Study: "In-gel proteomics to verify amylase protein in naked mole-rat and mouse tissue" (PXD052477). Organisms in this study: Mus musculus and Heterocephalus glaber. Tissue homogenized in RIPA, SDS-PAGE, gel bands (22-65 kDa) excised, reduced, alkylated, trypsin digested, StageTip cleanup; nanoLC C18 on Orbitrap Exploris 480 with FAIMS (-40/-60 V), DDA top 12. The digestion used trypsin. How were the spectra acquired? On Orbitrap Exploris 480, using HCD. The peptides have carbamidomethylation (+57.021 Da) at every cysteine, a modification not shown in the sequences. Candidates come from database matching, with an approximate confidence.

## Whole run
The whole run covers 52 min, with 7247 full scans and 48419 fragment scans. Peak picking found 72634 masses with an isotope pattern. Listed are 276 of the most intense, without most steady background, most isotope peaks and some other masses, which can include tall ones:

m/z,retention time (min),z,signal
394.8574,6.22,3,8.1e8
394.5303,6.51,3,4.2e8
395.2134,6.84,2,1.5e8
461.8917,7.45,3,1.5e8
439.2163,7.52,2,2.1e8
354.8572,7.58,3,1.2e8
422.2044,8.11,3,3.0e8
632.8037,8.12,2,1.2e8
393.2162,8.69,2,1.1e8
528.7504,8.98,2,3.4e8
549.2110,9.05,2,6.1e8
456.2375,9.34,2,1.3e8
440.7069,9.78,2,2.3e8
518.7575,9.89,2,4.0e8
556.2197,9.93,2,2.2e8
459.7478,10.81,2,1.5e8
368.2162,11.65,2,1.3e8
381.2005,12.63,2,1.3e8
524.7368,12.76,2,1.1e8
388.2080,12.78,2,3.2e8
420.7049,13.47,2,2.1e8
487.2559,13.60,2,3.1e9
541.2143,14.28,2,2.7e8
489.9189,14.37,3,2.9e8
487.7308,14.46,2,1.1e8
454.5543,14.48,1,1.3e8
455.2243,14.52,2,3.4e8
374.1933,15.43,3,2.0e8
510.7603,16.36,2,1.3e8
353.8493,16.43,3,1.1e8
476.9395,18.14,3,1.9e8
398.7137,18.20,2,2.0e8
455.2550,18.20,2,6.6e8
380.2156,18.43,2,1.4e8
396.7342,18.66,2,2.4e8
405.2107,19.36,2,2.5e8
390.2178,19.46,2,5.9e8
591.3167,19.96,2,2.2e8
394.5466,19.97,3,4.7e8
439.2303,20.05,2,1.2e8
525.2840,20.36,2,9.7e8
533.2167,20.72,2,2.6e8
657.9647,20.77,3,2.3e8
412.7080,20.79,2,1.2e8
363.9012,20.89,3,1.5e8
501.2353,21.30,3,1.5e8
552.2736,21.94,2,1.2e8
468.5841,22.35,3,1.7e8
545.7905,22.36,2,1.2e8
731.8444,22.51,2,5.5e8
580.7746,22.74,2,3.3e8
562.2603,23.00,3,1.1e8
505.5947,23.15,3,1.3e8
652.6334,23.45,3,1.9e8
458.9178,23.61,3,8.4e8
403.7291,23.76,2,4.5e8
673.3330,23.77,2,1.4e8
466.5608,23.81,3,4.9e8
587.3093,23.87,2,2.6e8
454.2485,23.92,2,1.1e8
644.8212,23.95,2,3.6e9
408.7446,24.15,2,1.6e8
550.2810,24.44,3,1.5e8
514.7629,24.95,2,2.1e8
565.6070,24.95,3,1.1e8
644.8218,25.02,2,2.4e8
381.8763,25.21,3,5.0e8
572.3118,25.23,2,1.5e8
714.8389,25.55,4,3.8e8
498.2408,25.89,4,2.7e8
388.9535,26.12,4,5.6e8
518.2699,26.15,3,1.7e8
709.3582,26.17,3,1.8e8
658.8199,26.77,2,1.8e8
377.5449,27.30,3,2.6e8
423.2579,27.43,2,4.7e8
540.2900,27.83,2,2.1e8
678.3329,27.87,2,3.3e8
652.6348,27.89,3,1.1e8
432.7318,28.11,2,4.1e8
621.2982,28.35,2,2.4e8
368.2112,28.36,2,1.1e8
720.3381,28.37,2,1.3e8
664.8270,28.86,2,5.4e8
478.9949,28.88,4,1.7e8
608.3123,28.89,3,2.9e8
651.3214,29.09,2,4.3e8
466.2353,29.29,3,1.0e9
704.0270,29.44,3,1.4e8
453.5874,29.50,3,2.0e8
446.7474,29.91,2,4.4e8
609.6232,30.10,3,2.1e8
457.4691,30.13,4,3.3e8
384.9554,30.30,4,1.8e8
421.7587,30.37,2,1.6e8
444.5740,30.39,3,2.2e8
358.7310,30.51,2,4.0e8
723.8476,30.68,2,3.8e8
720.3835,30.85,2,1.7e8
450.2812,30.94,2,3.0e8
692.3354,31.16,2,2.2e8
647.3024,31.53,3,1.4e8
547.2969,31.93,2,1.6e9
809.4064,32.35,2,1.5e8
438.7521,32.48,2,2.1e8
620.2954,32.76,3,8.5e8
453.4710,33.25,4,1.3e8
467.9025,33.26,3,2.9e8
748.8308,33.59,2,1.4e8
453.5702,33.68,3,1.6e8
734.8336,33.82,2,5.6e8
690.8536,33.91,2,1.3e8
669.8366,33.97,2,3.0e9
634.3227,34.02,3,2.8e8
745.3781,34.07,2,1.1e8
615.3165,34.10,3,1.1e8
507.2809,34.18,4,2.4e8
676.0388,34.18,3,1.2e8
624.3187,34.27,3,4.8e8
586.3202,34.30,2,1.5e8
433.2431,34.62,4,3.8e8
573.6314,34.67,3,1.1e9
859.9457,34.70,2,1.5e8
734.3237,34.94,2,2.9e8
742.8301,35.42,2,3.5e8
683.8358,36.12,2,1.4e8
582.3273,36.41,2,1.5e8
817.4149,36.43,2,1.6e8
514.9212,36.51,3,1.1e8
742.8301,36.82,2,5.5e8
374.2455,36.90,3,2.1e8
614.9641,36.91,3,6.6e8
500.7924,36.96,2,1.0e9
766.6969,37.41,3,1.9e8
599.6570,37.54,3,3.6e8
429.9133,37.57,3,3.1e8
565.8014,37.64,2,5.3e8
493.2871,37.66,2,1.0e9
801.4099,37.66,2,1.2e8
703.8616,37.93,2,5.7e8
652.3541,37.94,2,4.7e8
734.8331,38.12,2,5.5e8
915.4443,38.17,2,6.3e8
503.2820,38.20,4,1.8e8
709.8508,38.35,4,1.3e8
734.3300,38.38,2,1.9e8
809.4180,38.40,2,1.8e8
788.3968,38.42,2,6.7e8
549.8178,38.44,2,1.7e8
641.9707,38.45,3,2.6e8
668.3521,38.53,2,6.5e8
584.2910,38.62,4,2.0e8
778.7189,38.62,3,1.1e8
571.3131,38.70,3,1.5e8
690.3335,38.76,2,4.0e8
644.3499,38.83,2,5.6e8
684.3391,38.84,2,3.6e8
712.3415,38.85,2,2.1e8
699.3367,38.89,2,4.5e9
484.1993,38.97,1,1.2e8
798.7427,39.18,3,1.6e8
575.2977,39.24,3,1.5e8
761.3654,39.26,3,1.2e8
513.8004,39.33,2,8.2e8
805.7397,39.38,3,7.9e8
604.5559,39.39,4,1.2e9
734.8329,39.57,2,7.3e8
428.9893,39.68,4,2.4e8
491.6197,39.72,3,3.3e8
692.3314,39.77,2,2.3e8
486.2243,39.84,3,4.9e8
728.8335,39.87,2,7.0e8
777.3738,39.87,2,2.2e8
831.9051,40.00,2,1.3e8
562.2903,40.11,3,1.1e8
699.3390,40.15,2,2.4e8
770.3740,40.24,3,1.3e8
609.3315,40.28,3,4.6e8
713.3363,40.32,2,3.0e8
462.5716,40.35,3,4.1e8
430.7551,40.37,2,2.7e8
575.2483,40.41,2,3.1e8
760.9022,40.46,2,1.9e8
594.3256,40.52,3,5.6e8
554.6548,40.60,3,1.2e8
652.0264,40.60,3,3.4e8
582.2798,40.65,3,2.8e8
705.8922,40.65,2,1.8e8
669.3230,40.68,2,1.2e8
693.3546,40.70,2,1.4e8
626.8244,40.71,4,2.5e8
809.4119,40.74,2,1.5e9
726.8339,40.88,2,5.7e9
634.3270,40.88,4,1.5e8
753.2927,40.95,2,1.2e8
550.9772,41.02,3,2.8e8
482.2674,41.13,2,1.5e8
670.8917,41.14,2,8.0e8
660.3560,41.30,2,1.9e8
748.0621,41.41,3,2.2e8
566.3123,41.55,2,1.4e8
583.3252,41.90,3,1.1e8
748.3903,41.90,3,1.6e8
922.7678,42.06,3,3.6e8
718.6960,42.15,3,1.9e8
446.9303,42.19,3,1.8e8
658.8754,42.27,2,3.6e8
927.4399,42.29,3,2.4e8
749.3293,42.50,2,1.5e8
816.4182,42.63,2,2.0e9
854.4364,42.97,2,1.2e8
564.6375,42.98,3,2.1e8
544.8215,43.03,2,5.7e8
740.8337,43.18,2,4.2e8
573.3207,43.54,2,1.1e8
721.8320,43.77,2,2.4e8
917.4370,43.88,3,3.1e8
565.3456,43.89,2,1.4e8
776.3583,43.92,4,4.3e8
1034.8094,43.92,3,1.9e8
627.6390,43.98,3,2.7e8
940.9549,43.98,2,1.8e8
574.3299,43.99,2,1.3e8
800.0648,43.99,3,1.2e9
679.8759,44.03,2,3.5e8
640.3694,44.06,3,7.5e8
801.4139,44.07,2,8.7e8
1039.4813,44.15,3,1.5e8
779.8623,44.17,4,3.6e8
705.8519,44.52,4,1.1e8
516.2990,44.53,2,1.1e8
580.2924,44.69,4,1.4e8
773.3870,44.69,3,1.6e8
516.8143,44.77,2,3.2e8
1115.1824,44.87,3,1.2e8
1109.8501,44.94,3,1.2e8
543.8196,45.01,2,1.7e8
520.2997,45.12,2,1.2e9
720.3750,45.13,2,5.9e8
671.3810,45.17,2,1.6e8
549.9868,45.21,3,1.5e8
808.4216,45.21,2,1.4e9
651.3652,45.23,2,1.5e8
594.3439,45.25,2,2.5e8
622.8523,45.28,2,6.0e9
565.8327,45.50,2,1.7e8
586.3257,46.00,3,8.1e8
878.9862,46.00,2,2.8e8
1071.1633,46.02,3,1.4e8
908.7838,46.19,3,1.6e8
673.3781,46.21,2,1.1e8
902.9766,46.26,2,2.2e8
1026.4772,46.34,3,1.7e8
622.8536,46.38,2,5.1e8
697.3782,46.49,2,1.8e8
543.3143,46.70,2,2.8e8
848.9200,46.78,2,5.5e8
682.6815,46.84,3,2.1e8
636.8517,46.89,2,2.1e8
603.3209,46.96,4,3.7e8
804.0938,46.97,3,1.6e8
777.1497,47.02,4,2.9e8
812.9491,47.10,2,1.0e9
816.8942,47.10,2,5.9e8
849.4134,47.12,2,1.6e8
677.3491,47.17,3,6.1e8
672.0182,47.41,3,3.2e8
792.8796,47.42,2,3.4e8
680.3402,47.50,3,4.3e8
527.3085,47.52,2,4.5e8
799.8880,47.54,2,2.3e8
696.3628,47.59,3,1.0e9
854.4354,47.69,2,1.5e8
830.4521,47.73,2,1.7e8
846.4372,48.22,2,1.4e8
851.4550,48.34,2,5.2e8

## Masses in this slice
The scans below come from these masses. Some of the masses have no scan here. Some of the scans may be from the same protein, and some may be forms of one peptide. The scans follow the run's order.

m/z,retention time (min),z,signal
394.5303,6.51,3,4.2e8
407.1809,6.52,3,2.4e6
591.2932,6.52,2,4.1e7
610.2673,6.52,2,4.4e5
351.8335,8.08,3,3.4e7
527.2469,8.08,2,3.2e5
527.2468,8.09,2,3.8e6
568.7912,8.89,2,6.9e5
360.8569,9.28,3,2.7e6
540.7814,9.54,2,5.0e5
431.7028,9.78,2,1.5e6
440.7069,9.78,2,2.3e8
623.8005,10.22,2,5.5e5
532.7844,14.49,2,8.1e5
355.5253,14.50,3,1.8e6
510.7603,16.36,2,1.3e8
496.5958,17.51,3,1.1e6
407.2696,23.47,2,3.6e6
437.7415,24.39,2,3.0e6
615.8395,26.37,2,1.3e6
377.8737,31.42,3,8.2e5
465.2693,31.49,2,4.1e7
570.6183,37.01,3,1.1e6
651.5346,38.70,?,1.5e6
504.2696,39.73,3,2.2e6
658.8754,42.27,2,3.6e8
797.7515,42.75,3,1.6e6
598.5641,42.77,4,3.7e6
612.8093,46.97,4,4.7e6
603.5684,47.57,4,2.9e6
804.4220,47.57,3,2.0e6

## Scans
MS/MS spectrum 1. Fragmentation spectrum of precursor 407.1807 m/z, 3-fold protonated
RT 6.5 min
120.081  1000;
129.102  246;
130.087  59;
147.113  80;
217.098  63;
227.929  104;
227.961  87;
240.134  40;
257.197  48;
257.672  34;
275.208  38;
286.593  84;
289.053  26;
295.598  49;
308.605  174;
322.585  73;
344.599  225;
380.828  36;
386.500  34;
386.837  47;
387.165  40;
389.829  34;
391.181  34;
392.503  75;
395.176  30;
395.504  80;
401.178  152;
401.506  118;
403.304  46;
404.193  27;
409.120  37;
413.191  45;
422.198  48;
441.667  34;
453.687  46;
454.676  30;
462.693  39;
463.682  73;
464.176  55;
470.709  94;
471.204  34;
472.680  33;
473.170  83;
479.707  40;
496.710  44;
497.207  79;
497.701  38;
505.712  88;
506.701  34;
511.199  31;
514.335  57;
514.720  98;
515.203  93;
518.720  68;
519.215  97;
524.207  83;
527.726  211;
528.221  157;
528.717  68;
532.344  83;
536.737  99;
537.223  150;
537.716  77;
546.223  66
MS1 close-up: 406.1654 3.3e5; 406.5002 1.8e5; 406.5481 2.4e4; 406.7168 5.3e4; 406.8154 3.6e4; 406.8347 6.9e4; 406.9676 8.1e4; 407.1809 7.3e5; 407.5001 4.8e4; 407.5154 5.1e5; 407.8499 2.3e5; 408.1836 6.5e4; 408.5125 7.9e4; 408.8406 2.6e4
Interpreted peaks: 147.11 (y1) | 275.21 (y2) | 403.30 (y3) | 532.34 (y4) | 422.20 (y7²⁺) | 479.71 (y8²⁺) | 536.74 (y9²⁺) | 473.17 (b8²⁺) | 537.22 (b9²⁺) | 129.10 (y1-H2O) | 130.09 (y1-NH3) | 257.20 (y2-H2O) | 514.34 (y4-H2O) | 257.67 (y4-H2O²⁺) | 413.19 (y7-H2O²⁺) | 470.71 (y8-H2O²⁺) | 471.20 (y8-NH3²⁺) | 527.73 (y9-H2O²⁺) | 528.22 (y9-NH3²⁺) | 401.18 (parent-H2O³⁺) | 401.51 (parent-NH3³⁺) | 120.08 (imm. F)
Proposed sequence: FNDGTDEKKK plus a calcium ion in place of two protons (+37.947 Da), site not determined (highly likely, 90%)

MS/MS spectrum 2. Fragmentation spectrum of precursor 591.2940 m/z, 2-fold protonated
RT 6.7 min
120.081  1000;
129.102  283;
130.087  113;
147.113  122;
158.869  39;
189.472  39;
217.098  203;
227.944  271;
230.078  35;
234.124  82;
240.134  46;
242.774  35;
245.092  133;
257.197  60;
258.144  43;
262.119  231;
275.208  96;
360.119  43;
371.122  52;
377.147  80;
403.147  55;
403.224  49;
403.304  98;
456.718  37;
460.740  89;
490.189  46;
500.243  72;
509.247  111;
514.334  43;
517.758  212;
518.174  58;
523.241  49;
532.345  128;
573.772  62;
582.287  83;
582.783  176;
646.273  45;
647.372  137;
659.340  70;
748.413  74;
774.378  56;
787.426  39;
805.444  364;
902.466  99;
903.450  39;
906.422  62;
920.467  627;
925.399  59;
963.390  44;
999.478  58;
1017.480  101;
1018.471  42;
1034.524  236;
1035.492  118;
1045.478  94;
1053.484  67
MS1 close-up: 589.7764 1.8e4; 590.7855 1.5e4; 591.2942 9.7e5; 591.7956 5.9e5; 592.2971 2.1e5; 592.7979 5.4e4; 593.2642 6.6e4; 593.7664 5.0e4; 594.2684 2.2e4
Relative to scan 1, this peptide measures about 37.95 Da lighter. The peaks in common include that scan's y1, y2, y3 and y4. Shifted by that mass, divided by the ion's charge: scan 1's y7²⁺ to 403.22, y8²⁺ to 460.74, y9²⁺ to 517.76.
Interpreted peaks: 147.11 (y1) | 275.21 (y2) | 403.30 (y3) | 532.35 (y4) | 647.37 (y5) | 748.41 (y6) | 805.44 (y7) | 403.22 (y7²⁺) | 920.47 (y8) | 460.74 (y8²⁺) | 1034.52 (y9) | 517.76 (y9²⁺) | 262.12 (b2) | 377.15 (b3) | 129.10 (y1-H2O) | 130.09 (y1-NH3) | 257.20 (y2-H2O) | 514.33 (y4-H2O) | 787.43 (y7-H2O) | 902.47 (y8-H2O) | 903.45 (y8-NH3) | 509.25 (y9-NH3²⁺) | 245.09 (b2-NH3) | 360.12 (b3-NH3) | 1017.48 (b9-H2O) | 234.12 (a2) | 582.29 (parent-H2O²⁺) | 582.78 (parent-NH3²⁺) | 230.08 (internal-ND) | 240.13 (internal-EK-H2O) | 258.14 (internal-EK) | 403.15 (internal-GTDE) | 120.08 (imm. F)
Proposed sequence: FNDGTDEKKK (almost certain, 99%)

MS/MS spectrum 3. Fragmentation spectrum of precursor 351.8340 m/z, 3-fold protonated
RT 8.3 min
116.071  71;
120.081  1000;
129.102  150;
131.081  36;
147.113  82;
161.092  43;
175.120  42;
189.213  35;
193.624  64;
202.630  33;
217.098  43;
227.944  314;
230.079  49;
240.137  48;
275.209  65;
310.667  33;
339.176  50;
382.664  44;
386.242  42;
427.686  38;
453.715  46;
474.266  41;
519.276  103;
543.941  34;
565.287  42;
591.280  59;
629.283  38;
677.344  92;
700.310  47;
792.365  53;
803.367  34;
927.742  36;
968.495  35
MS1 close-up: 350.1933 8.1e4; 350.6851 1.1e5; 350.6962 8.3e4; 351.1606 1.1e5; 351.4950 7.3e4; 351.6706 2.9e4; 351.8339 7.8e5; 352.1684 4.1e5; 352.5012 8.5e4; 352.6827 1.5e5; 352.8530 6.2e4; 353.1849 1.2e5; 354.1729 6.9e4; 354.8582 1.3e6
Relative to scan 2, this peptide measures about 128.09 Da lighter. Recurring here: that scan's y1 and y2. Shifted by that mass, divided by the ion's charge: scan 2's y5 to 519.28 (y4 here), y7 to 677.34 (y6 here), y7²⁺ to 339.18 (y6²⁺ here), y8 to 792.37 (y7 here), y9²⁺ to 453.72 (y8²⁺ here).
Interpreted peaks: 147.11 (y1) | 275.21 (y2) | 202.63 (y3²⁺) | 519.28 (y4) | 310.67 (y5²⁺) | 677.34 (y6) | 339.18 (y6²⁺) | 792.37 (y7) | 453.72 (y8²⁺) | 129.10 (y1-H2O) | 386.24 (y3-H2O) | 193.62 (y3-H2O²⁺) | 230.08 (internal-ND) | 120.08 (imm. F)
Proposed sequence: FNDGTDEKK (almost certain, 99%)

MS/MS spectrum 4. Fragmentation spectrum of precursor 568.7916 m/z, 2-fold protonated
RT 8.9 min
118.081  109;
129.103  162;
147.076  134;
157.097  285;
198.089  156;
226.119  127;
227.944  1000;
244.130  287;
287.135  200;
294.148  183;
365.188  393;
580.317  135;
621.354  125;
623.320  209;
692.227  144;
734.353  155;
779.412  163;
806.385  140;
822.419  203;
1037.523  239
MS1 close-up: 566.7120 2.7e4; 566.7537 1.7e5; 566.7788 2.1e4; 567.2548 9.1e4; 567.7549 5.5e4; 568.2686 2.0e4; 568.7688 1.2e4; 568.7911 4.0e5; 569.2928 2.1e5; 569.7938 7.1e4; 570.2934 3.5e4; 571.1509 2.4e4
Interpreted peaks: 294.15 (y2) | 365.19 (y3) | 623.32 (y5) | 822.42 (y7) | 157.10 (b2) | 244.13 (b3) | 734.35 (y6-NH3) | 226.12 (b3-H2O) | 129.10 (a2) | 287.14 (internal-GSAA)
Proposed sequence: VGSAAQTR[Deamidated]AM[Oxidation]K (highly likely, 90%)

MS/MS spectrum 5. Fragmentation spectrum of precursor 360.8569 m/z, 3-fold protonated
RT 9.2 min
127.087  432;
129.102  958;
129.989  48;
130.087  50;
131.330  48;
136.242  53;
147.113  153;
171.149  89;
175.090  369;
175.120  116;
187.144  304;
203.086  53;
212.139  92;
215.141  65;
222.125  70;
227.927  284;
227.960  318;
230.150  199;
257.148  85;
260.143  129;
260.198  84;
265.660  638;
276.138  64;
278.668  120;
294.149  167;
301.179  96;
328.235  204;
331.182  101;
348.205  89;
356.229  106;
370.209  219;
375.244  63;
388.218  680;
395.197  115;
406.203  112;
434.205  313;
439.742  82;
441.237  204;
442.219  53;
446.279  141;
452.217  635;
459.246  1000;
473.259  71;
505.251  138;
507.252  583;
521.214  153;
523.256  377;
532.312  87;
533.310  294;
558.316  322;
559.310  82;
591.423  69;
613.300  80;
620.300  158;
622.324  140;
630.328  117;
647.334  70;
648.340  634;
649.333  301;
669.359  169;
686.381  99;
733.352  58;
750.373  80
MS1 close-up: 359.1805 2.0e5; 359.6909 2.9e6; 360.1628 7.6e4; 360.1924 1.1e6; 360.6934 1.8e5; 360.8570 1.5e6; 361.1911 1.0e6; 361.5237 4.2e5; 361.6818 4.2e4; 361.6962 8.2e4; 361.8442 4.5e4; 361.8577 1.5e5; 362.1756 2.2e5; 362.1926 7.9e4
Interpreted peaks: 147.11 (y1) | 294.15 (y2) | 395.20 (y3) | 452.22 (y4) | 523.26 (y5) | 622.32 (y6) | 750.37 (y7) | 439.74 (y8²⁺) | 203.09 (b2) | 331.18 (b3) | 459.25 (b4) | 558.32 (b5) | 129.10 (y1-H2O) | 130.09 (y1-NH3) | 230.15 (y2-CH4SO) | 276.14 (y2-H2O) | 388.22 (y4-CH4SO) | 434.21 (y4-H2O) | 505.25 (y5-H2O) | 686.38 (y7-CH4SO) | 733.35 (y7-NH3) | 442.22 (b4-NH3) | 175.09 (a2) | 356.23 (internal-KQV)
Proposed sequence: AMKQVAGTM[Oxidation]K (almost certain, 99%)

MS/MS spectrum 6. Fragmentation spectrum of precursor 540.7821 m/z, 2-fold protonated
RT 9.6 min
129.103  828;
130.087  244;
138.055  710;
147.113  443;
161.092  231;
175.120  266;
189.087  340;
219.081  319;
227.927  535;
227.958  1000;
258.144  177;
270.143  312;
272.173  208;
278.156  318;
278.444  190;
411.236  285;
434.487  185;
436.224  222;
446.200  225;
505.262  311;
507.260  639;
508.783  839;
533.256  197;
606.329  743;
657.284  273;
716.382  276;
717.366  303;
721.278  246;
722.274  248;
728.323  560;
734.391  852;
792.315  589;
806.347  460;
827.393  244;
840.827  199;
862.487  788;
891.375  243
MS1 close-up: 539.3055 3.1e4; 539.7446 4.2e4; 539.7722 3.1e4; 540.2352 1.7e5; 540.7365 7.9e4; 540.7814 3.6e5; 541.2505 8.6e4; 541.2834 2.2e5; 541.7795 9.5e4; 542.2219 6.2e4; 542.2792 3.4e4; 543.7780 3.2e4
Interpreted peaks: 147.11 (y1) | 278.16 (y2) | 436.22 (y4) | 507.26 (y5) | 606.33 (y6) | 734.39 (y7) | 862.49 (y8) | 505.26 (y9²⁺) | 219.08 (b2) | 129.10 (y1-H2O) | 130.09 (y1-NH3) | 716.38 (y7-H2O) | 717.37 (y7-NH3) | 411.24 (b4-CH4SO) | 508.78 (parent-CH4SO²⁺)
Proposed sequence: AM[Oxidation]KQVAGTMK (almost certain, 99%)

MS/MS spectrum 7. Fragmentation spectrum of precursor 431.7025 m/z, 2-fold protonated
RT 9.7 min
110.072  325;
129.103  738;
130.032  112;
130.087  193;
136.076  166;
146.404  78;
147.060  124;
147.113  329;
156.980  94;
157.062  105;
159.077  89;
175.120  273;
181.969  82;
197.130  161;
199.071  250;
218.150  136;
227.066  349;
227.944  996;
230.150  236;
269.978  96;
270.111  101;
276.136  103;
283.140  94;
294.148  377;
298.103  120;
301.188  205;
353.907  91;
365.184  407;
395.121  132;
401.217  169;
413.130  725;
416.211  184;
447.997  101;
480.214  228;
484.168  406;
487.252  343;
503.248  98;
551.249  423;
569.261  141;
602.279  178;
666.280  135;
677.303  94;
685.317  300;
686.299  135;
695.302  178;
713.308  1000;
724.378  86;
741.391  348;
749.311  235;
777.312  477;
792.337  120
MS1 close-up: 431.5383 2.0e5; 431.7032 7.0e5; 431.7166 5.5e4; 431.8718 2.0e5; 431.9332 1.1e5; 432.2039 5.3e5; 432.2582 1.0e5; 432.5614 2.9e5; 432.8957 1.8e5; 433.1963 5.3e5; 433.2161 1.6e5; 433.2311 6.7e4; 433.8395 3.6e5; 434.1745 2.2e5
Interpreted peaks: 147.11 (y1) | 294.15 (y2) | 365.18 (y3) | 480.21 (y4) | 551.25 (y5) | 666.28 (y6) | 749.31 (y7) | 197.13 (b2) | 569.26 (b6) | 129.10 (y1-H2O) | 130.09 (y1-NH3) | 230.15 (y2-CH4SO) | 301.19 (y3-CH4SO) | 487.25 (y5-CH4SO) | 602.28 (y6-CH4SO) | 685.32 (y7-CH4SO) | 270.11 (internal-T[Dehydrated]DA)
Proposed sequence: LT[Dehydrated]DADAM[Oxidation]K (highly likely, 90%)

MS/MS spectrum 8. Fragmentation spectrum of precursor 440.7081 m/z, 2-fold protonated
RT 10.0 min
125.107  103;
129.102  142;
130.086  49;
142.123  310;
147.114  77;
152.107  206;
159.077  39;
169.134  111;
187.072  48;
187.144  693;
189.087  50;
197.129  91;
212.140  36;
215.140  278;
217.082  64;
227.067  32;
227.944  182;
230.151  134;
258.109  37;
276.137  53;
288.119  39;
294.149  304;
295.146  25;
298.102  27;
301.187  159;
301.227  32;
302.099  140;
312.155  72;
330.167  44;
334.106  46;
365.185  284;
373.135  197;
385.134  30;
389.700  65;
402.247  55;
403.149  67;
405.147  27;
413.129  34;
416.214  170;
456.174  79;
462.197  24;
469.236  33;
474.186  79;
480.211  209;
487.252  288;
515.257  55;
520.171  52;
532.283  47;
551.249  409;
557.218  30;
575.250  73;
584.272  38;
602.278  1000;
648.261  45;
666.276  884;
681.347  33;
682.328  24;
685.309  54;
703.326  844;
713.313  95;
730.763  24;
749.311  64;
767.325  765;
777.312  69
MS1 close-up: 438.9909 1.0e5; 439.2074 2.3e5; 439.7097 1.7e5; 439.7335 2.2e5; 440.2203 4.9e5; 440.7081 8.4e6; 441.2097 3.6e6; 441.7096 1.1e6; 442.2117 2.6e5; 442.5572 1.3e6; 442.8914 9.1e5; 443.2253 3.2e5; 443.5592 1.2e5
Relative to scan 7, the neutral mass is about 18.01 Da heavier. Recurring here: scan 7's y1, y2, y3, y4, y5 and y6. Shifted by that mass: that scan's b2 to 215.14, y7 to 767.33.
Interpreted peaks: 147.11 (y1) | 294.15 (y2) | 365.19 (y3) | 480.21 (y4) | 551.25 (y5) | 666.28 (y6) | 767.33 (y7) | 215.14 (b2) | 330.17 (b3) | 129.10 (y1-H2O) | 130.09 (y1-NH3) | 230.15 (y2-CH4SO) | 276.14 (y2-H2O) | 301.19 (y3-CH4SO) | 416.21 (y4-CH4SO) | 487.25 (y5-CH4SO) | 602.28 (y6-CH4SO) | 648.26 (y6-H2O) | 703.33 (y7-CH4SO) | 749.31 (y7-H2O) | 197.13 (b2-H2O) | 312.16 (b3-H2O) | 187.14 (a2) | 159.08 (internal-DA-CO) | 187.07 (internal-DA) | 189.09 (internal-TD-CO) | 217.08 (internal-TD) | 258.11 (internal-ADA) | 288.12 (internal-TDA) | 302.10 (internal-DAD) | 334.11 (internal-DAM[Oxidation]) | 373.14 (internal-DADA) | 403.15 (internal-TDAD) | 405.15 (internal-ADAM[Oxidation])
Proposed sequence: LTDADAM[Oxidation]K (almost certain, 99%)

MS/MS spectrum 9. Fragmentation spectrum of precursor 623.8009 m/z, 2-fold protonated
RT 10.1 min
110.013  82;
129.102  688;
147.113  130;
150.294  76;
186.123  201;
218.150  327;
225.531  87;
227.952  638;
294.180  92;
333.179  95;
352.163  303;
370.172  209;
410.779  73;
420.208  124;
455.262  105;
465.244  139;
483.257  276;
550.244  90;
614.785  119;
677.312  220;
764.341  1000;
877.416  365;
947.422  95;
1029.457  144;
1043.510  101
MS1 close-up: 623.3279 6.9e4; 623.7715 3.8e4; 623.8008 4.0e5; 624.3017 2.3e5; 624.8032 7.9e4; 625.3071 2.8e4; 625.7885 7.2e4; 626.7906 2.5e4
Interpreted peaks: 147.11 (y1) | 218.15 (y2) | 333.18 (y3) | 420.21 (y4) | 677.31 (y6) | 764.34 (y7) | 877.42 (y8) | 370.17 (b4) | 483.26 (b5) | 1029.46 (b10) | 129.10 (y1-H2O) | 352.16 (b4-H2O) | 465.24 (b5-H2O) | 455.26 (a5) | 614.79 (parent-H2O²⁺) | 186.12 (internal-GK)
Proposed sequence: S[Dehydrated]DGKISEQSDAK (about even, 50%); SD[Dehydrated]GKISEQSDAK (about even, 40%)
The doubt is over which residue is modified.

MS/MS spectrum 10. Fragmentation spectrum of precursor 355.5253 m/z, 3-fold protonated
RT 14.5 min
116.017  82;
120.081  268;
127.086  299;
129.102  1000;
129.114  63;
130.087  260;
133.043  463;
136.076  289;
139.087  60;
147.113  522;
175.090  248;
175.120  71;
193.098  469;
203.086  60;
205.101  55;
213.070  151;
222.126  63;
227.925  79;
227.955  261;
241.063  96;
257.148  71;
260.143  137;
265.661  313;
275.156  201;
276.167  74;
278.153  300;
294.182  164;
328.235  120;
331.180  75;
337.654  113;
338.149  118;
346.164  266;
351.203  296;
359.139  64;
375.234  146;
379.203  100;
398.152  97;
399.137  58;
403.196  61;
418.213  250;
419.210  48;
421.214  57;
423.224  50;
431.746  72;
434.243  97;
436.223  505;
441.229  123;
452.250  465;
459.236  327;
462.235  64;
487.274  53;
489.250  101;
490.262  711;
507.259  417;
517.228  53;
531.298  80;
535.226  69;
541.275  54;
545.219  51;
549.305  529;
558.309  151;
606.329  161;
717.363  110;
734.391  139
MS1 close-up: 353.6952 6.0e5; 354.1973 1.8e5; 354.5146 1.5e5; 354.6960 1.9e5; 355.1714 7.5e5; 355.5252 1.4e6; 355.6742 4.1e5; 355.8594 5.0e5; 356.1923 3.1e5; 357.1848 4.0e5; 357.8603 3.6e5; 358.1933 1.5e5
Against scan 5, this peptide measures about 15.99 Da lighter. The peaks in common include that scan's b2, b3, b4, b5 and y1. Moved by the same mass: that scan's y2 to 278.15, y3 to 379.20, y4 to 436.22, y5 to 507.26, y6 to 606.33.
Interpreted peaks: 147.11 (y1) | 278.15 (y2) | 379.20 (y3) | 436.22 (y4) | 507.26 (y5) | 606.33 (y6) | 734.39 (y7) | 431.75 (y8²⁺) | 203.09 (b2) | 331.18 (b3) | 459.24 (b4) | 558.31 (b5) | 129.10 (y1-H2O) | 130.09 (y1-NH3) | 260.14 (y2-H2O) | 418.21 (y4-H2O) | 489.25 (y5-H2O) | 717.36 (y7-NH3) | 441.23 (b4-H2O) | 541.28 (b5-NH3) | 175.09 (a2) | 487.27 (internal-MKQV)
Proposed sequence: AMKQVAGTMK (almost certain, 99%)

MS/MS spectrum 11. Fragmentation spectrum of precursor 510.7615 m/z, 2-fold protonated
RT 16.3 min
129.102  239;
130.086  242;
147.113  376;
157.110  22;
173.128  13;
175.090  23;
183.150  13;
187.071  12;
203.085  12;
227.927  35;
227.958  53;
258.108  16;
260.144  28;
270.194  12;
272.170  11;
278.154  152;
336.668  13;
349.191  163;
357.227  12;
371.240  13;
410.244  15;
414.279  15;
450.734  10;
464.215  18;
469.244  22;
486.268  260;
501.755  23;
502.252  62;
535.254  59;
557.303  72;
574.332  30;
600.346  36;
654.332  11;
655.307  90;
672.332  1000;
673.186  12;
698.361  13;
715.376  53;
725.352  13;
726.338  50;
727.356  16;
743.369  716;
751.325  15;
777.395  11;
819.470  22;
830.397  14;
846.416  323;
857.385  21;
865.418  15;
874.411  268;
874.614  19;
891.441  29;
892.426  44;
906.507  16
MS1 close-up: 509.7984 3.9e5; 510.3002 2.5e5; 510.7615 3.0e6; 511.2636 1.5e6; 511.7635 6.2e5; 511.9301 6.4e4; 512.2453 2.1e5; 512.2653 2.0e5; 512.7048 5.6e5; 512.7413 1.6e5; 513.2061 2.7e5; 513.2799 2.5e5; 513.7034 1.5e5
Interpreted peaks: 147.11 (y1) | 278.15 (y2) | 349.19 (y3) | 464.22 (y4) | 535.25 (y5) | 751.33 (y7) | 270.19 (b2) | 371.24 (b3) | 486.27 (b4) | 557.30 (b5) | 672.33 (b6) | 336.67 (b6²⁺) | 743.37 (b7) | 874.41 (b8) | 129.10 (y1-H2O) | 130.09 (y1-NH3) | 260.14 (y2-H2O) | 469.24 (b4-NH3) | 655.31 (b6-NH3) | 725.35 (b7-H2O) | 726.34 (b7-NH3) | 857.39 (b8-NH3) | 715.38 (a7) | 846.42 (a8) | 501.76 (parent-H2O²⁺) | 502.25 (parent-NH3²⁺) | 175.09 (internal-AM-CO) | 187.07 (internal-DA) | 203.09 (internal-AM) | 258.11 (internal-ADA)
Proposed sequence: RLTDADAMK (almost certain, 99%)

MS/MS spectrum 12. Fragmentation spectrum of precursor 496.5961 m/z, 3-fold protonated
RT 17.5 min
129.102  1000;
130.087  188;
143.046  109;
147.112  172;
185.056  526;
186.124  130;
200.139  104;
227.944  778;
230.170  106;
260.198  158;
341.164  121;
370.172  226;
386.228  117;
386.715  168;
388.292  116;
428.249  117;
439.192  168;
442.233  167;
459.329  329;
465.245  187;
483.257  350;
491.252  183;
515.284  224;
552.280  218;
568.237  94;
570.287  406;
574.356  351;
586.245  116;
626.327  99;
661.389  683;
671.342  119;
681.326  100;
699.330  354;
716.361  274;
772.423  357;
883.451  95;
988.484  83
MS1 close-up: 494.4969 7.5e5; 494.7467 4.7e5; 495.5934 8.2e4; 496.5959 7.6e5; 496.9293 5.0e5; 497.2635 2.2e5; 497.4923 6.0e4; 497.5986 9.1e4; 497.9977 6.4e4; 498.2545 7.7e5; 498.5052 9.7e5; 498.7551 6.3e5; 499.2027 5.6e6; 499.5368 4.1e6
Interpreted peaks: 147.11 (y1) | 260.20 (y2) | 388.29 (y3) | 459.33 (y4) | 230.17 (y4²⁺) | 574.36 (y5) | 661.39 (y6) | 185.06 (b2) | 370.17 (b4) | 483.26 (b5) | 570.29 (b6) | 699.33 (b7) | 671.34 (b13²⁺) | 129.10 (y1-H2O) | 130.09 (y1-NH3) | 772.42 (y7-NH3) | 386.72 (y7-NH3²⁺) | 465.25 (b5-H2O) | 552.28 (b6-H2O) | 681.33 (b7-H2O) | 341.16 (b7-H2O²⁺) | 186.12 (internal-GK) | 200.14 (internal-AK) | 428.25 (internal-DAKL)
Proposed sequence: S[Dehydrated]DGKISEQSDAKLK (about even, 50%); SD[Dehydrated]GKISEQSDAKLK (about even, 40%)
The doubt is over which residue is modified.

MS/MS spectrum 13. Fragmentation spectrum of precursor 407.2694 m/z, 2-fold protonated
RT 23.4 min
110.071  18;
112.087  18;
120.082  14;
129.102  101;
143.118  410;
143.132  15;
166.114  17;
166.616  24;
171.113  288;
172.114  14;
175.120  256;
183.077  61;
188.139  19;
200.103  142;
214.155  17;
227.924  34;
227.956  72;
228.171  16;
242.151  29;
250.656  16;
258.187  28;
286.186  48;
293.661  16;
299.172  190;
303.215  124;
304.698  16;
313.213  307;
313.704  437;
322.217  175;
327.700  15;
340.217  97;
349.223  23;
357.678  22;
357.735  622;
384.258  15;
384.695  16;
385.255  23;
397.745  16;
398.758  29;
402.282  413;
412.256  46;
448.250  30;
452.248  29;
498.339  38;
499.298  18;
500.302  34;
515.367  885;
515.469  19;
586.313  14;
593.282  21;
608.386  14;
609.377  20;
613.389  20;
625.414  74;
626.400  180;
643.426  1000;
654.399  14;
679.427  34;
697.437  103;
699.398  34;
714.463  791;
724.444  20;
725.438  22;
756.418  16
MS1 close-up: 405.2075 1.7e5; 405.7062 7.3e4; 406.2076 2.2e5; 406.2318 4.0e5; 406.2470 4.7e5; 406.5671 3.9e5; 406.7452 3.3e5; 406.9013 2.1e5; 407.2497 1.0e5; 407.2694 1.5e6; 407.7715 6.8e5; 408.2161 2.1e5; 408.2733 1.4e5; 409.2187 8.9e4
Interpreted peaks: 175.12 (y1) | 303.22 (y2) | 402.28 (y3) | 515.37 (y4) | 258.19 (y4²⁺) | 643.43 (y5) | 322.22 (y5²⁺) | 714.46 (y6) | 357.74 (y6²⁺) | 171.11 (b2) | 299.17 (b3) | 412.26 (b4) | 286.19 (y2-NH3) | 385.26 (y3-NH3) | 498.34 (y4-NH3) | 626.40 (y5-NH3) | 313.70 (y5-NH3²⁺) | 697.44 (y6-NH3) | 349.22 (y6-NH3²⁺) | 143.12 (a2) | 384.26 (a4) | 398.76 (parent-NH3²⁺) | 200.10 (internal-AQ) | 214.16 (internal-QL-CO) | 228.17 (internal-VK) | 242.15 (internal-QL) | 112.09 (imm. R-NH3) | 172.11 (b2 isotope)
Proposed sequence: VAQLVKR (almost certain, 99%)

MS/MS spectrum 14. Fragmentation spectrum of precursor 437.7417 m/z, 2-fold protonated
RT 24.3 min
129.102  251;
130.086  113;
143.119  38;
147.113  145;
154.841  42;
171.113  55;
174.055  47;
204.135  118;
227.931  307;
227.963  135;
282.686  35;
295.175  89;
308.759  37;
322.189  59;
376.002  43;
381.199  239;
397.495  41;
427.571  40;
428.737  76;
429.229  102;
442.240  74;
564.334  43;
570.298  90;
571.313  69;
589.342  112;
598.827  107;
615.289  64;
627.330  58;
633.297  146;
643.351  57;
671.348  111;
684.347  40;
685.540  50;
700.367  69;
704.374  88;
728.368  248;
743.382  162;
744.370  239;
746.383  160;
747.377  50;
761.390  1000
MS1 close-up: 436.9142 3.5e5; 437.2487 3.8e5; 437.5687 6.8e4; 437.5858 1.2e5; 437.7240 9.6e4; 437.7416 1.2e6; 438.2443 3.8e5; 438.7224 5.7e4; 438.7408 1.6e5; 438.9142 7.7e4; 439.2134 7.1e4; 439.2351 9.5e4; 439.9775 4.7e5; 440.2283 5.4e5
Interpreted peaks: 147.11 (y1) | 204.14 (y2) | 589.34 (y5) | 295.18 (y5²⁺) | 704.37 (y6) | 761.39 (y7) | 381.20 (y7²⁺) | 171.11 (b2) | 442.24 (b4) | 570.30 (b5) | 671.35 (b6) | 728.37 (b7) | 129.10 (y1-H2O) | 130.09 (y1-NH3) | 743.38 (y7-H2O) | 744.37 (y7-NH3) | 143.12 (a2) | 643.35 (a6) | 428.74 (parent-H2O²⁺) | 429.23 (parent-NH3²⁺)
Proposed sequence: IGDRQTGK (almost certain, 99%)

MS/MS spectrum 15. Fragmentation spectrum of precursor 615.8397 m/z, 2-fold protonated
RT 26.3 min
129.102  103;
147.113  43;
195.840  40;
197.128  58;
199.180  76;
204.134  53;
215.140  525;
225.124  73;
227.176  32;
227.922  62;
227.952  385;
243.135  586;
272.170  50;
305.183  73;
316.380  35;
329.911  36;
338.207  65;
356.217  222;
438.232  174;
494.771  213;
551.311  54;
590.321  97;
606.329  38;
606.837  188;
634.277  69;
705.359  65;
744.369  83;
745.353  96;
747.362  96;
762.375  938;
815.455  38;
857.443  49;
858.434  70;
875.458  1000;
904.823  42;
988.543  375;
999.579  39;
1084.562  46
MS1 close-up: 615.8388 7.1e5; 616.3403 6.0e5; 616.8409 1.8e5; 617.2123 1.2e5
Compared with scan 14, this peptide measures about 356.20 Da heavier. The peaks in common include scan 14's y1 and y2. Moved by the same mass: scan 14's b7 to 1084.56 (b10 here).
Interpreted peaks: 147.11 (y1) | 204.13 (y2) | 305.18 (y3) | 590.32 (y5) | 705.36 (y6) | 762.38 (y7) | 875.46 (y8) | 438.23 (y8²⁺) | 988.54 (y9) | 494.77 (y9²⁺) | 551.31 (y10²⁺) | 243.14 (b2) | 356.22 (b3) | 1084.56 (b10) | 129.10 (y1-H2O) | 744.37 (y7-H2O) | 745.35 (y7-NH3) | 857.44 (y8-H2O) | 858.43 (y8-NH3) | 225.12 (b2-H2O) | 338.21 (b3-H2O) | 215.14 (a2) | 606.84 (parent-H2O²⁺) | 199.18 (internal-LI-CO) | 227.18 (internal-LI)
Proposed sequence: ELIIGDRQ[Deamidated]TGK (almost certain, 99%)

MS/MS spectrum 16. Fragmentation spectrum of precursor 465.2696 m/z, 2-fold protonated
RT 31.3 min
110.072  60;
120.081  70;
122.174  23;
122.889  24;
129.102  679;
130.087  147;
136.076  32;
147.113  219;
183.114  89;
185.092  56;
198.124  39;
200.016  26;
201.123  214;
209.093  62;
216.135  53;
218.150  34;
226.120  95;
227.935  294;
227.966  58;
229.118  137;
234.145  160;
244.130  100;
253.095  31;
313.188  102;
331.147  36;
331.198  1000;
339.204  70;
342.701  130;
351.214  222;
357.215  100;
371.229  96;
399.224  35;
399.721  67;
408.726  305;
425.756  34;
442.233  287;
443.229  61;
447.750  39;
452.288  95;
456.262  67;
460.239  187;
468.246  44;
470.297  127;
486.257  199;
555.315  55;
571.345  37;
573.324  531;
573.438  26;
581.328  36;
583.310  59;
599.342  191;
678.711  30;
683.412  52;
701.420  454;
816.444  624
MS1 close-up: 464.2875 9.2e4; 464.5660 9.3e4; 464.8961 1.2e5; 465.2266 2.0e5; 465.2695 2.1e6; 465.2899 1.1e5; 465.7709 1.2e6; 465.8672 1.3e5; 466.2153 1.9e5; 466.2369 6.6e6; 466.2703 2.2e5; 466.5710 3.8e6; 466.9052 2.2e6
Interpreted peaks: 147.11 (y1) | 234.15 (y2) | 331.20 (y3) | 460.24 (y4) | 573.32 (y5) | 701.42 (y6) | 351.21 (y6²⁺) | 816.44 (y7) | 408.73 (y7²⁺) | 229.12 (b2) | 357.22 (b3) | 470.30 (b4) | 599.34 (b5) | 129.10 (y1-H2O) | 130.09 (y1-NH3) | 216.14 (y2-H2O) | 313.19 (y3-H2O) | 442.23 (y4-H2O) | 555.32 (y5-H2O) | 683.41 (y6-H2O) | 342.70 (y6-NH3²⁺) | 399.72 (y7-H2O²⁺) | 339.20 (b3-H2O) | 452.29 (b4-H2O) | 581.33 (b5-H2O) | 201.12 (a2) | 571.35 (a5) | 456.26 (parent-H2O²⁺) | 185.09 (internal-PS) | 244.13 (internal-DK) | 371.23 (internal-KLE) | 486.26 (internal-DKLE)
Proposed sequence: LDKLEPSK (almost certain, 99%)

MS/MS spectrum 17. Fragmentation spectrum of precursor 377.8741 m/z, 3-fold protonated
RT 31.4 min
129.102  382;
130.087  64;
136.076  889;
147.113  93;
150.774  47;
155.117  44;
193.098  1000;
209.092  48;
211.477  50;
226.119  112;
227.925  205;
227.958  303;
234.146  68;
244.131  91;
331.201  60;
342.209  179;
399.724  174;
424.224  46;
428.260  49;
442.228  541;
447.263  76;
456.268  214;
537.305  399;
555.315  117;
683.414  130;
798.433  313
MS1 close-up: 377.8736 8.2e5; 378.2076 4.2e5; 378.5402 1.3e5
Compared with scan 16, this peptide measures about 202.08 Da heavier. Shared peaks include that scan's y1, y2 and y3.
Interpreted peaks: 147.11 (y1) | 234.15 (y2) | 331.20 (y3) | 442.23 (y4) | 555.32 (y5) | 683.41 (y6) | 342.21 (y6²⁺) | 798.43 (y7) | 399.72 (y7²⁺) | 456.27 (y8²⁺) | 129.10 (y1-H2O) | 130.09 (y1-NH3) | 424.22 (y4-H2O) | 537.31 (y5-H2O) | 447.26 (y8-H2O²⁺) | 193.10 (a2) | 209.09 (internal-E[Dehydrated]P) | 244.13 (internal-DK) | 136.08 (imm. Y)
Proposed sequence: GYLDKLE[Dehydrated]PSK (highly likely, 90%)

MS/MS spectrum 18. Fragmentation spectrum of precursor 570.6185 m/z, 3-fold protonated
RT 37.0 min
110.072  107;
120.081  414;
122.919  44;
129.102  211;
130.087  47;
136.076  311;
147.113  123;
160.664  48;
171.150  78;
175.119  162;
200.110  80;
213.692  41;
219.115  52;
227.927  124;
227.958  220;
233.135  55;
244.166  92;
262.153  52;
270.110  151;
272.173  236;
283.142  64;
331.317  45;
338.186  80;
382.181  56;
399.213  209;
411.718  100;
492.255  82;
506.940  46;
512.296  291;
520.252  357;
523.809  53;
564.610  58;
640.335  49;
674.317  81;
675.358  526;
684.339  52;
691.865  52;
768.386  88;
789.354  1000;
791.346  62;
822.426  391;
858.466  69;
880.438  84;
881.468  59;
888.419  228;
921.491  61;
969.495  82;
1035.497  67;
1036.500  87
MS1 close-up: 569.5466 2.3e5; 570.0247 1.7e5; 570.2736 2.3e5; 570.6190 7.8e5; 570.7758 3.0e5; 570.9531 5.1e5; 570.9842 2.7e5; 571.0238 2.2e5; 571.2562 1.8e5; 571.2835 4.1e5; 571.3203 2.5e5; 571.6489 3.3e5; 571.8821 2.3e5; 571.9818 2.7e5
Interpreted peaks: 175.12 (y1) | 262.15 (y2) | 399.21 (y3) | 200.11 (y3²⁺) | 512.30 (y4) | 675.36 (y5) | 338.19 (y5²⁺) | 822.43 (y6) | 411.72 (y6²⁺) | 921.49 (y7) | 520.25 (b4) | 674.32 (b6) | 789.35 (b7) | 888.42 (b8) | 1035.50 (b9) | 382.18 (y3-NH3) | 492.26 (a4) | 564.61 (parent-H2O³⁺) | 270.11 (internal-PGD) | 110.07 (imm. H) | 120.08 (imm. F) | 136.08 (imm. Y) | 1036.50 (b9 isotope)
Proposed sequence: REAYPGDVFYLHSR (almost certain, 99%)

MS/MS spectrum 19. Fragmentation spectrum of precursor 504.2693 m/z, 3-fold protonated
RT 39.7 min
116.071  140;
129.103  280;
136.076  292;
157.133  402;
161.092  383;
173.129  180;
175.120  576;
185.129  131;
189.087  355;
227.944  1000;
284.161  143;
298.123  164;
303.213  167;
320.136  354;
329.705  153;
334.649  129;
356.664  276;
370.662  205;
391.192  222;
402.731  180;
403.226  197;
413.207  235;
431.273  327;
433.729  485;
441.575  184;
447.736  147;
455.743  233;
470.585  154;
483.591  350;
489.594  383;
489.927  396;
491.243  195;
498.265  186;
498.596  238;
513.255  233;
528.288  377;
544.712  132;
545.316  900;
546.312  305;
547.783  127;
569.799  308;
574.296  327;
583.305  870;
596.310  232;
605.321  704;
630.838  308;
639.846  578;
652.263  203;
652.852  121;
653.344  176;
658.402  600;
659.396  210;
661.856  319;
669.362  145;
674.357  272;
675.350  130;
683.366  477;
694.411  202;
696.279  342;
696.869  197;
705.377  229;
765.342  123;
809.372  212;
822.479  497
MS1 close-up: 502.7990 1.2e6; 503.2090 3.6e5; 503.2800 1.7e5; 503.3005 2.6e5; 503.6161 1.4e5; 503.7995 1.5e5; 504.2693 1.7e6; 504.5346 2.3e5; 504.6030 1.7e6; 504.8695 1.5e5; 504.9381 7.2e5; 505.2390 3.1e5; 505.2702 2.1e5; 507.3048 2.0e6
Interpreted peaks: 175.12 (y1) | 303.21 (y2) | 431.27 (y3) | 545.32 (y4) | 658.40 (y5) | 329.71 (y5²⁺) | 513.26 (y8²⁺) | 569.80 (y9²⁺) | 605.32 (y10²⁺) | 661.86 (y11²⁺) | 441.58 (y11³⁺) | 705.38 (y12²⁺) | 470.59 (y12³⁺) | 189.09 (b2) | 528.29 (y4-NH3) | 596.31 (y10-H2O²⁺) | 652.85 (y11-H2O²⁺) | 653.34 (y11-NH3²⁺) | 696.87 (y12-NH3²⁺) | 284.16 (b3-H2O) | 161.09 (a2) | 498.27 (parent-H2O³⁺) | 498.60 (parent-NH3³⁺)
Proposed sequence: TSIAIDTIINQKR plus a calcium ion in place of two protons (+37.947 Da), site not determined (highly likely, 90%)

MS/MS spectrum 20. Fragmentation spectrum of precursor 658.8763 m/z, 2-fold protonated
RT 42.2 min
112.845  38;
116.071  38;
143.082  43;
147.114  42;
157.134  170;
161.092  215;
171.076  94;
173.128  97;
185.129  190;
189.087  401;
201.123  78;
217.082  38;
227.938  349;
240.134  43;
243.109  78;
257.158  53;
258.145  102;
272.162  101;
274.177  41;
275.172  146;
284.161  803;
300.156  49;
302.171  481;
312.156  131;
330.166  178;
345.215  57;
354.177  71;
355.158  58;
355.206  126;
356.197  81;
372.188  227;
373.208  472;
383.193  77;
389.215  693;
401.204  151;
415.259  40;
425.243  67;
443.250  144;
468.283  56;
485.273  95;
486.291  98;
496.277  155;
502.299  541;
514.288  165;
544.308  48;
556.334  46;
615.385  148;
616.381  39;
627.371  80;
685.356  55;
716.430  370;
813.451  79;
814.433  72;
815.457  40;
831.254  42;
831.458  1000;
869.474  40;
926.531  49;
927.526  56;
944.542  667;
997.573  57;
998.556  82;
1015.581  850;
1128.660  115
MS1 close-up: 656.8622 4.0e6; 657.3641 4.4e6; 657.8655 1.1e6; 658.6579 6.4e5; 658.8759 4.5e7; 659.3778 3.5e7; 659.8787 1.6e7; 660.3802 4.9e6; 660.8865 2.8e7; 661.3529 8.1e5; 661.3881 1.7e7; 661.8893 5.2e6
Interpreted peaks: 147.11 (y1) | 275.17 (y2) | 389.22 (y3) | 502.30 (y4) | 615.39 (y5) | 716.43 (y6) | 831.46 (y7) | 944.54 (y8) | 1015.58 (y9) | 1128.66 (y10) | 189.09 (b2) | 302.17 (b3) | 373.21 (b4) | 486.29 (b5) | 815.46 (b8) | 258.15 (y2-NH3) | 372.19 (y3-NH3) | 485.27 (y4-NH3) | 813.45 (y7-H2O) | 814.43 (y7-NH3) | 926.53 (y8-H2O) | 997.57 (y9-H2O) | 998.56 (y9-NH3) | 171.08 (b2-H2O) | 284.16 (b3-H2O) | 468.28 (b5-H2O) | 161.09 (a2) | 274.18 (a3) | 345.22 (a4) | 157.13 (internal-IA-CO) | 173.13 (internal-SI-CO) | 185.13 (internal-IA) | 201.12 (internal-SI) | 217.08 (internal-DT) | 243.11 (internal-NQ) | 272.16 (internal-SIA) | 300.16 (internal-AID) | 312.16 (internal-IDT-H2O) | 330.17 (internal-IDT) | 401.20 (internal-AIDT) | 443.25 (internal-IDTI)
Proposed sequence: TSIAIDTIINQK (almost certain, 99%)

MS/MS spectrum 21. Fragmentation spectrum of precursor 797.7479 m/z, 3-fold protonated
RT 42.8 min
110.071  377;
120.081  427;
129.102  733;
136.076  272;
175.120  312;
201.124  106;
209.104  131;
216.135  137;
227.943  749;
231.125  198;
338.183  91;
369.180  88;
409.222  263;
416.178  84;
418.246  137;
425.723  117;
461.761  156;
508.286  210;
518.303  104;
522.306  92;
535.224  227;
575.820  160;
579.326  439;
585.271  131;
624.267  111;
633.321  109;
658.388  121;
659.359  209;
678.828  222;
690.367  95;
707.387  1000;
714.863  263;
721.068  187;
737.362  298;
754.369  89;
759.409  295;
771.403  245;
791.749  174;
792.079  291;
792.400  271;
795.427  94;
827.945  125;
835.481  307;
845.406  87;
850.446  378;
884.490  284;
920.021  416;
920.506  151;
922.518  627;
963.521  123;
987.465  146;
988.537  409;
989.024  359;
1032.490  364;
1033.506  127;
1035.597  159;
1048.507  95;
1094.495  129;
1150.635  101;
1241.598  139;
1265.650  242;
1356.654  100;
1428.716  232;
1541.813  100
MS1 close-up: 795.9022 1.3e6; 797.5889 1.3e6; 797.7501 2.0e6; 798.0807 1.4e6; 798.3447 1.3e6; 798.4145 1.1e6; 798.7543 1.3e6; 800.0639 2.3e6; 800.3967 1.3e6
Interpreted peaks: 175.12 (y1) | 338.18 (y2) | 409.22 (y3) | 508.29 (y4) | 579.33 (y5) | 707.39 (y6) | 835.48 (y7) | 418.25 (y7²⁺) | 922.52 (y8) | 461.76 (y8²⁺) | 1035.60 (y9) | 518.30 (y9²⁺) | 1150.64 (y10) | 575.82 (y10²⁺) | 1265.65 (y11) | 633.32 (y11²⁺) | 1428.72 (y12) | 714.86 (y12²⁺) | 1541.81 (y13) | 771.40 (y13²⁺) | 827.95 (y14²⁺) | 884.49 (y15²⁺) | 920.02 (y16²⁺) | 988.54 (y17²⁺) | 721.07 (y19³⁺) | 759.41 (y20³⁺) | 416.18 (b4) | 624.27 (b6) | 737.36 (b7) | 369.18 (b7²⁺) | 850.45 (b8) | 425.72 (b8²⁺) | 963.52 (b9) | 1356.65 (b12) | 678.83 (b12²⁺) | 690.37 (y6-NH3) | 535.22 (b5-H2O) | 791.75 (parent-H2O³⁺) | 792.08 (parent-NH3³⁺) | 201.12 (internal-LS) | 209.10 (internal-HA) | 216.14 (internal-SK) | 110.07 (imm. H) | 136.08 (imm. Y)
Proposed sequence: DN[Deamidated]GKHALIIYDDLSKQAVAYR (highly likely, 95%)

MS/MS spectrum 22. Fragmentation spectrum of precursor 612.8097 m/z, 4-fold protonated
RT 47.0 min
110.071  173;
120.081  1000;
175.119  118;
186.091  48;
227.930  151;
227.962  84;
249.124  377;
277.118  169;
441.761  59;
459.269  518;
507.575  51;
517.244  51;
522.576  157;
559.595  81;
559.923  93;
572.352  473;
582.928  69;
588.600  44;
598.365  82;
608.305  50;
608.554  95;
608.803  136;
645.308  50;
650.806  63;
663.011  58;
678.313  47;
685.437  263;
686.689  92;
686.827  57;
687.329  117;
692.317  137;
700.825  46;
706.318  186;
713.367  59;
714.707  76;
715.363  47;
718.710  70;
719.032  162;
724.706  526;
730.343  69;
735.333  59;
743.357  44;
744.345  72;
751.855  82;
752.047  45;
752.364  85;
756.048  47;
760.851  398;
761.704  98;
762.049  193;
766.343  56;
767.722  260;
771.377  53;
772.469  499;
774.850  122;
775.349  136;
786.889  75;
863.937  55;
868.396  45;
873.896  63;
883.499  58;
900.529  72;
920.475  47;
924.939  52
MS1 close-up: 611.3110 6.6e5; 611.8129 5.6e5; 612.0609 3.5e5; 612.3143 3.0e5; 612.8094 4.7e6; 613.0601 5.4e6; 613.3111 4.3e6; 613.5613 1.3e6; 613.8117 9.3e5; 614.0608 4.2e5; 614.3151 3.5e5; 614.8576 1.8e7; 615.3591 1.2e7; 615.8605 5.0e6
Interpreted peaks: nothing assigned
Proposed sequence: unknown

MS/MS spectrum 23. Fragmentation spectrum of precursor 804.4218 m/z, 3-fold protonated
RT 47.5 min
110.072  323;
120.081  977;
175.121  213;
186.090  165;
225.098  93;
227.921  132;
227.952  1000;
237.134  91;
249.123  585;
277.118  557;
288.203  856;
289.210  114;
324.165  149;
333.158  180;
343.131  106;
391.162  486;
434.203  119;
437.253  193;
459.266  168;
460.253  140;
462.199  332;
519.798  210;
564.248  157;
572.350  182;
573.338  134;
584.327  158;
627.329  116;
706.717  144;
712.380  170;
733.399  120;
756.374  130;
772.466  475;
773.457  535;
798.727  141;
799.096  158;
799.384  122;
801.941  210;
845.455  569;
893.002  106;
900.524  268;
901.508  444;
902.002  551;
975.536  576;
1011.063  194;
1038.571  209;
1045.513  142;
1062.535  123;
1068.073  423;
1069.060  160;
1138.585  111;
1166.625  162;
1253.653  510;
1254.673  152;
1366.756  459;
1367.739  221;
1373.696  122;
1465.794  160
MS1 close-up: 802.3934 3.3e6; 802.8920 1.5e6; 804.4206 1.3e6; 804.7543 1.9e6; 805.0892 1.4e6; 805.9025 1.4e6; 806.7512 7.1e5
Interpreted peaks: 175.12 (y1) | 288.20 (y2) | 460.25 (y4) | 573.34 (y5) | 773.46 (y7) | 901.51 (y8) | 1038.57 (y9) | 519.80 (y9²⁺) | 1166.63 (y10) | 1253.65 (y11) | 627.33 (y11²⁺) | 1366.76 (y12) | 1465.79 (y13) | 733.40 (y13²⁺) | 801.94 (y14²⁺) | 845.46 (y15²⁺) | 902.00 (y16²⁺) | 975.54 (y17²⁺) | 1011.06 (y18²⁺) | 1068.07 (y19²⁺) | 712.38 (y19³⁺) | 277.12 (b2) | 391.16 (b3) | 462.20 (b4) | 1045.51 (b9) | 1373.70 (b12) | 1062.54 (b19²⁺) | 893.00 (y16-H2O²⁺) | 249.12 (a2) | 434.20 (a4) | 225.10 (internal-SH) | 237.13 (internal-HV) | 324.17 (internal-SHV) | 333.16 (internal-NAF) | 437.25 (internal-LSHV) | 110.07 (imm. H) | 120.08 (imm. F)
Proposed sequence: FENAFLSHVISQHQSLLGN[Deamidated]IR (highly likely, 95%)

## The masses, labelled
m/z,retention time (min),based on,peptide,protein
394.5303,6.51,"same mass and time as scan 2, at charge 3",FNDGTDEKKK,Atp5f1a
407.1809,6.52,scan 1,FNDGTDEKKK with a calcium ion in place of two protons (+37.947 Da) (unlocalised),Atp5f1a
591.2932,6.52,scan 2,FNDGTDEKKK,Atp5f1a
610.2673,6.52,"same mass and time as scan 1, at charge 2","FNDGTDEKKK plus a calcium ion in place of two protons (+37.947 Da), site not determined",Atp5f1a
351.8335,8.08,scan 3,FNDGTDEKK,Atp5f1a
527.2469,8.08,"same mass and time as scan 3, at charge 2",FNDGTDEKK,Atp5f1a
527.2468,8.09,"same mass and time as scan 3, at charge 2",FNDGTDEKK,Atp5f1a
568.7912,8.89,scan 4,VGSAAQTR[Deamidated]AM[Oxidation]K,Atp5f1a
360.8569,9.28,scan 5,AMKQVAGTM[Oxidation]K,Atp5f1a
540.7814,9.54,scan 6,AM[Oxidation]KQVAGTMK,Atp5f1a
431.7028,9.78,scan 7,LT[Dehydrated]DADAM[Oxidation]K,Atp5f1a
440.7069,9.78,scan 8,LTDADAM[Oxidation]K,Atp5f1a
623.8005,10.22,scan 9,S[Dehydrated]DGKISEQSDAK (site uncertain),Atp5f1a
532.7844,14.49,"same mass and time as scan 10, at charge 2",AMKQVAGTMK,Atp5f1a
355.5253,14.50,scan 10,AMKQVAGTMK,Atp5f1a
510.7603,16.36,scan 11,RLTDADAMK,Atp5f1a
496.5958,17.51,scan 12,S[Dehydrated]DGKISEQSDAKLK (site uncertain),Atp5f1a
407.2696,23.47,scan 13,VAQLVKR,Atp5f1a
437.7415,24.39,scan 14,IGDRQTGK,Atp5f1a
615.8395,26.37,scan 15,ELIIGDRQ[Deamidated]TGK,Atp5f1a
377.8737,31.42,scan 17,GYLDKLE[Dehydrated]PSK,Atp5f1a
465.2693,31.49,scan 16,LDKLEPSK,Atp5f1a
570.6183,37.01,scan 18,REAYPGDVFYLHSR,Atp5f1a
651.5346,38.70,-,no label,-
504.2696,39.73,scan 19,"TSIAIDTIINQKR and a calcium ion in place of two protons (+37.947 Da), position not fixed by the fragments",Atp5f1a
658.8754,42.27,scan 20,TSIAIDTIINQK,Atp5f1a
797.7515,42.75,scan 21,DN[Deamidated]GKHALIIYDDLSKQAVAYR,Atp5f1a
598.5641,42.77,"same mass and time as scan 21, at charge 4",DN[Deamidated]GKHALIIYDDLSKQAVAYR,Atp5f1a
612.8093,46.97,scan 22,no label,-
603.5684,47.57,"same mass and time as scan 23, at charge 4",FENAFLSHVISQHQSLLGN[Deamidated]IR,Atp5f1a
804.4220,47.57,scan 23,FENAFLSHVISQHQSLLGN[Deamidated]IR,Atp5f1a

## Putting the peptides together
- Scans 1, 2, 3, 4, 5, 6, 7, 8, 9, 10, 11, 12, 13, 14, 15, 16, 17, 18, 19, 20, 21 and 23: 18 peptides of ATP synthase F(1) complex subunit alpha, mitochondrial (Atp5f1a, Q03265, Mus musculus). These scans cover residues 208-241, 256-270, 302-322, 334-347, 417-434, 494-503 and 507-541 of its 553 residues.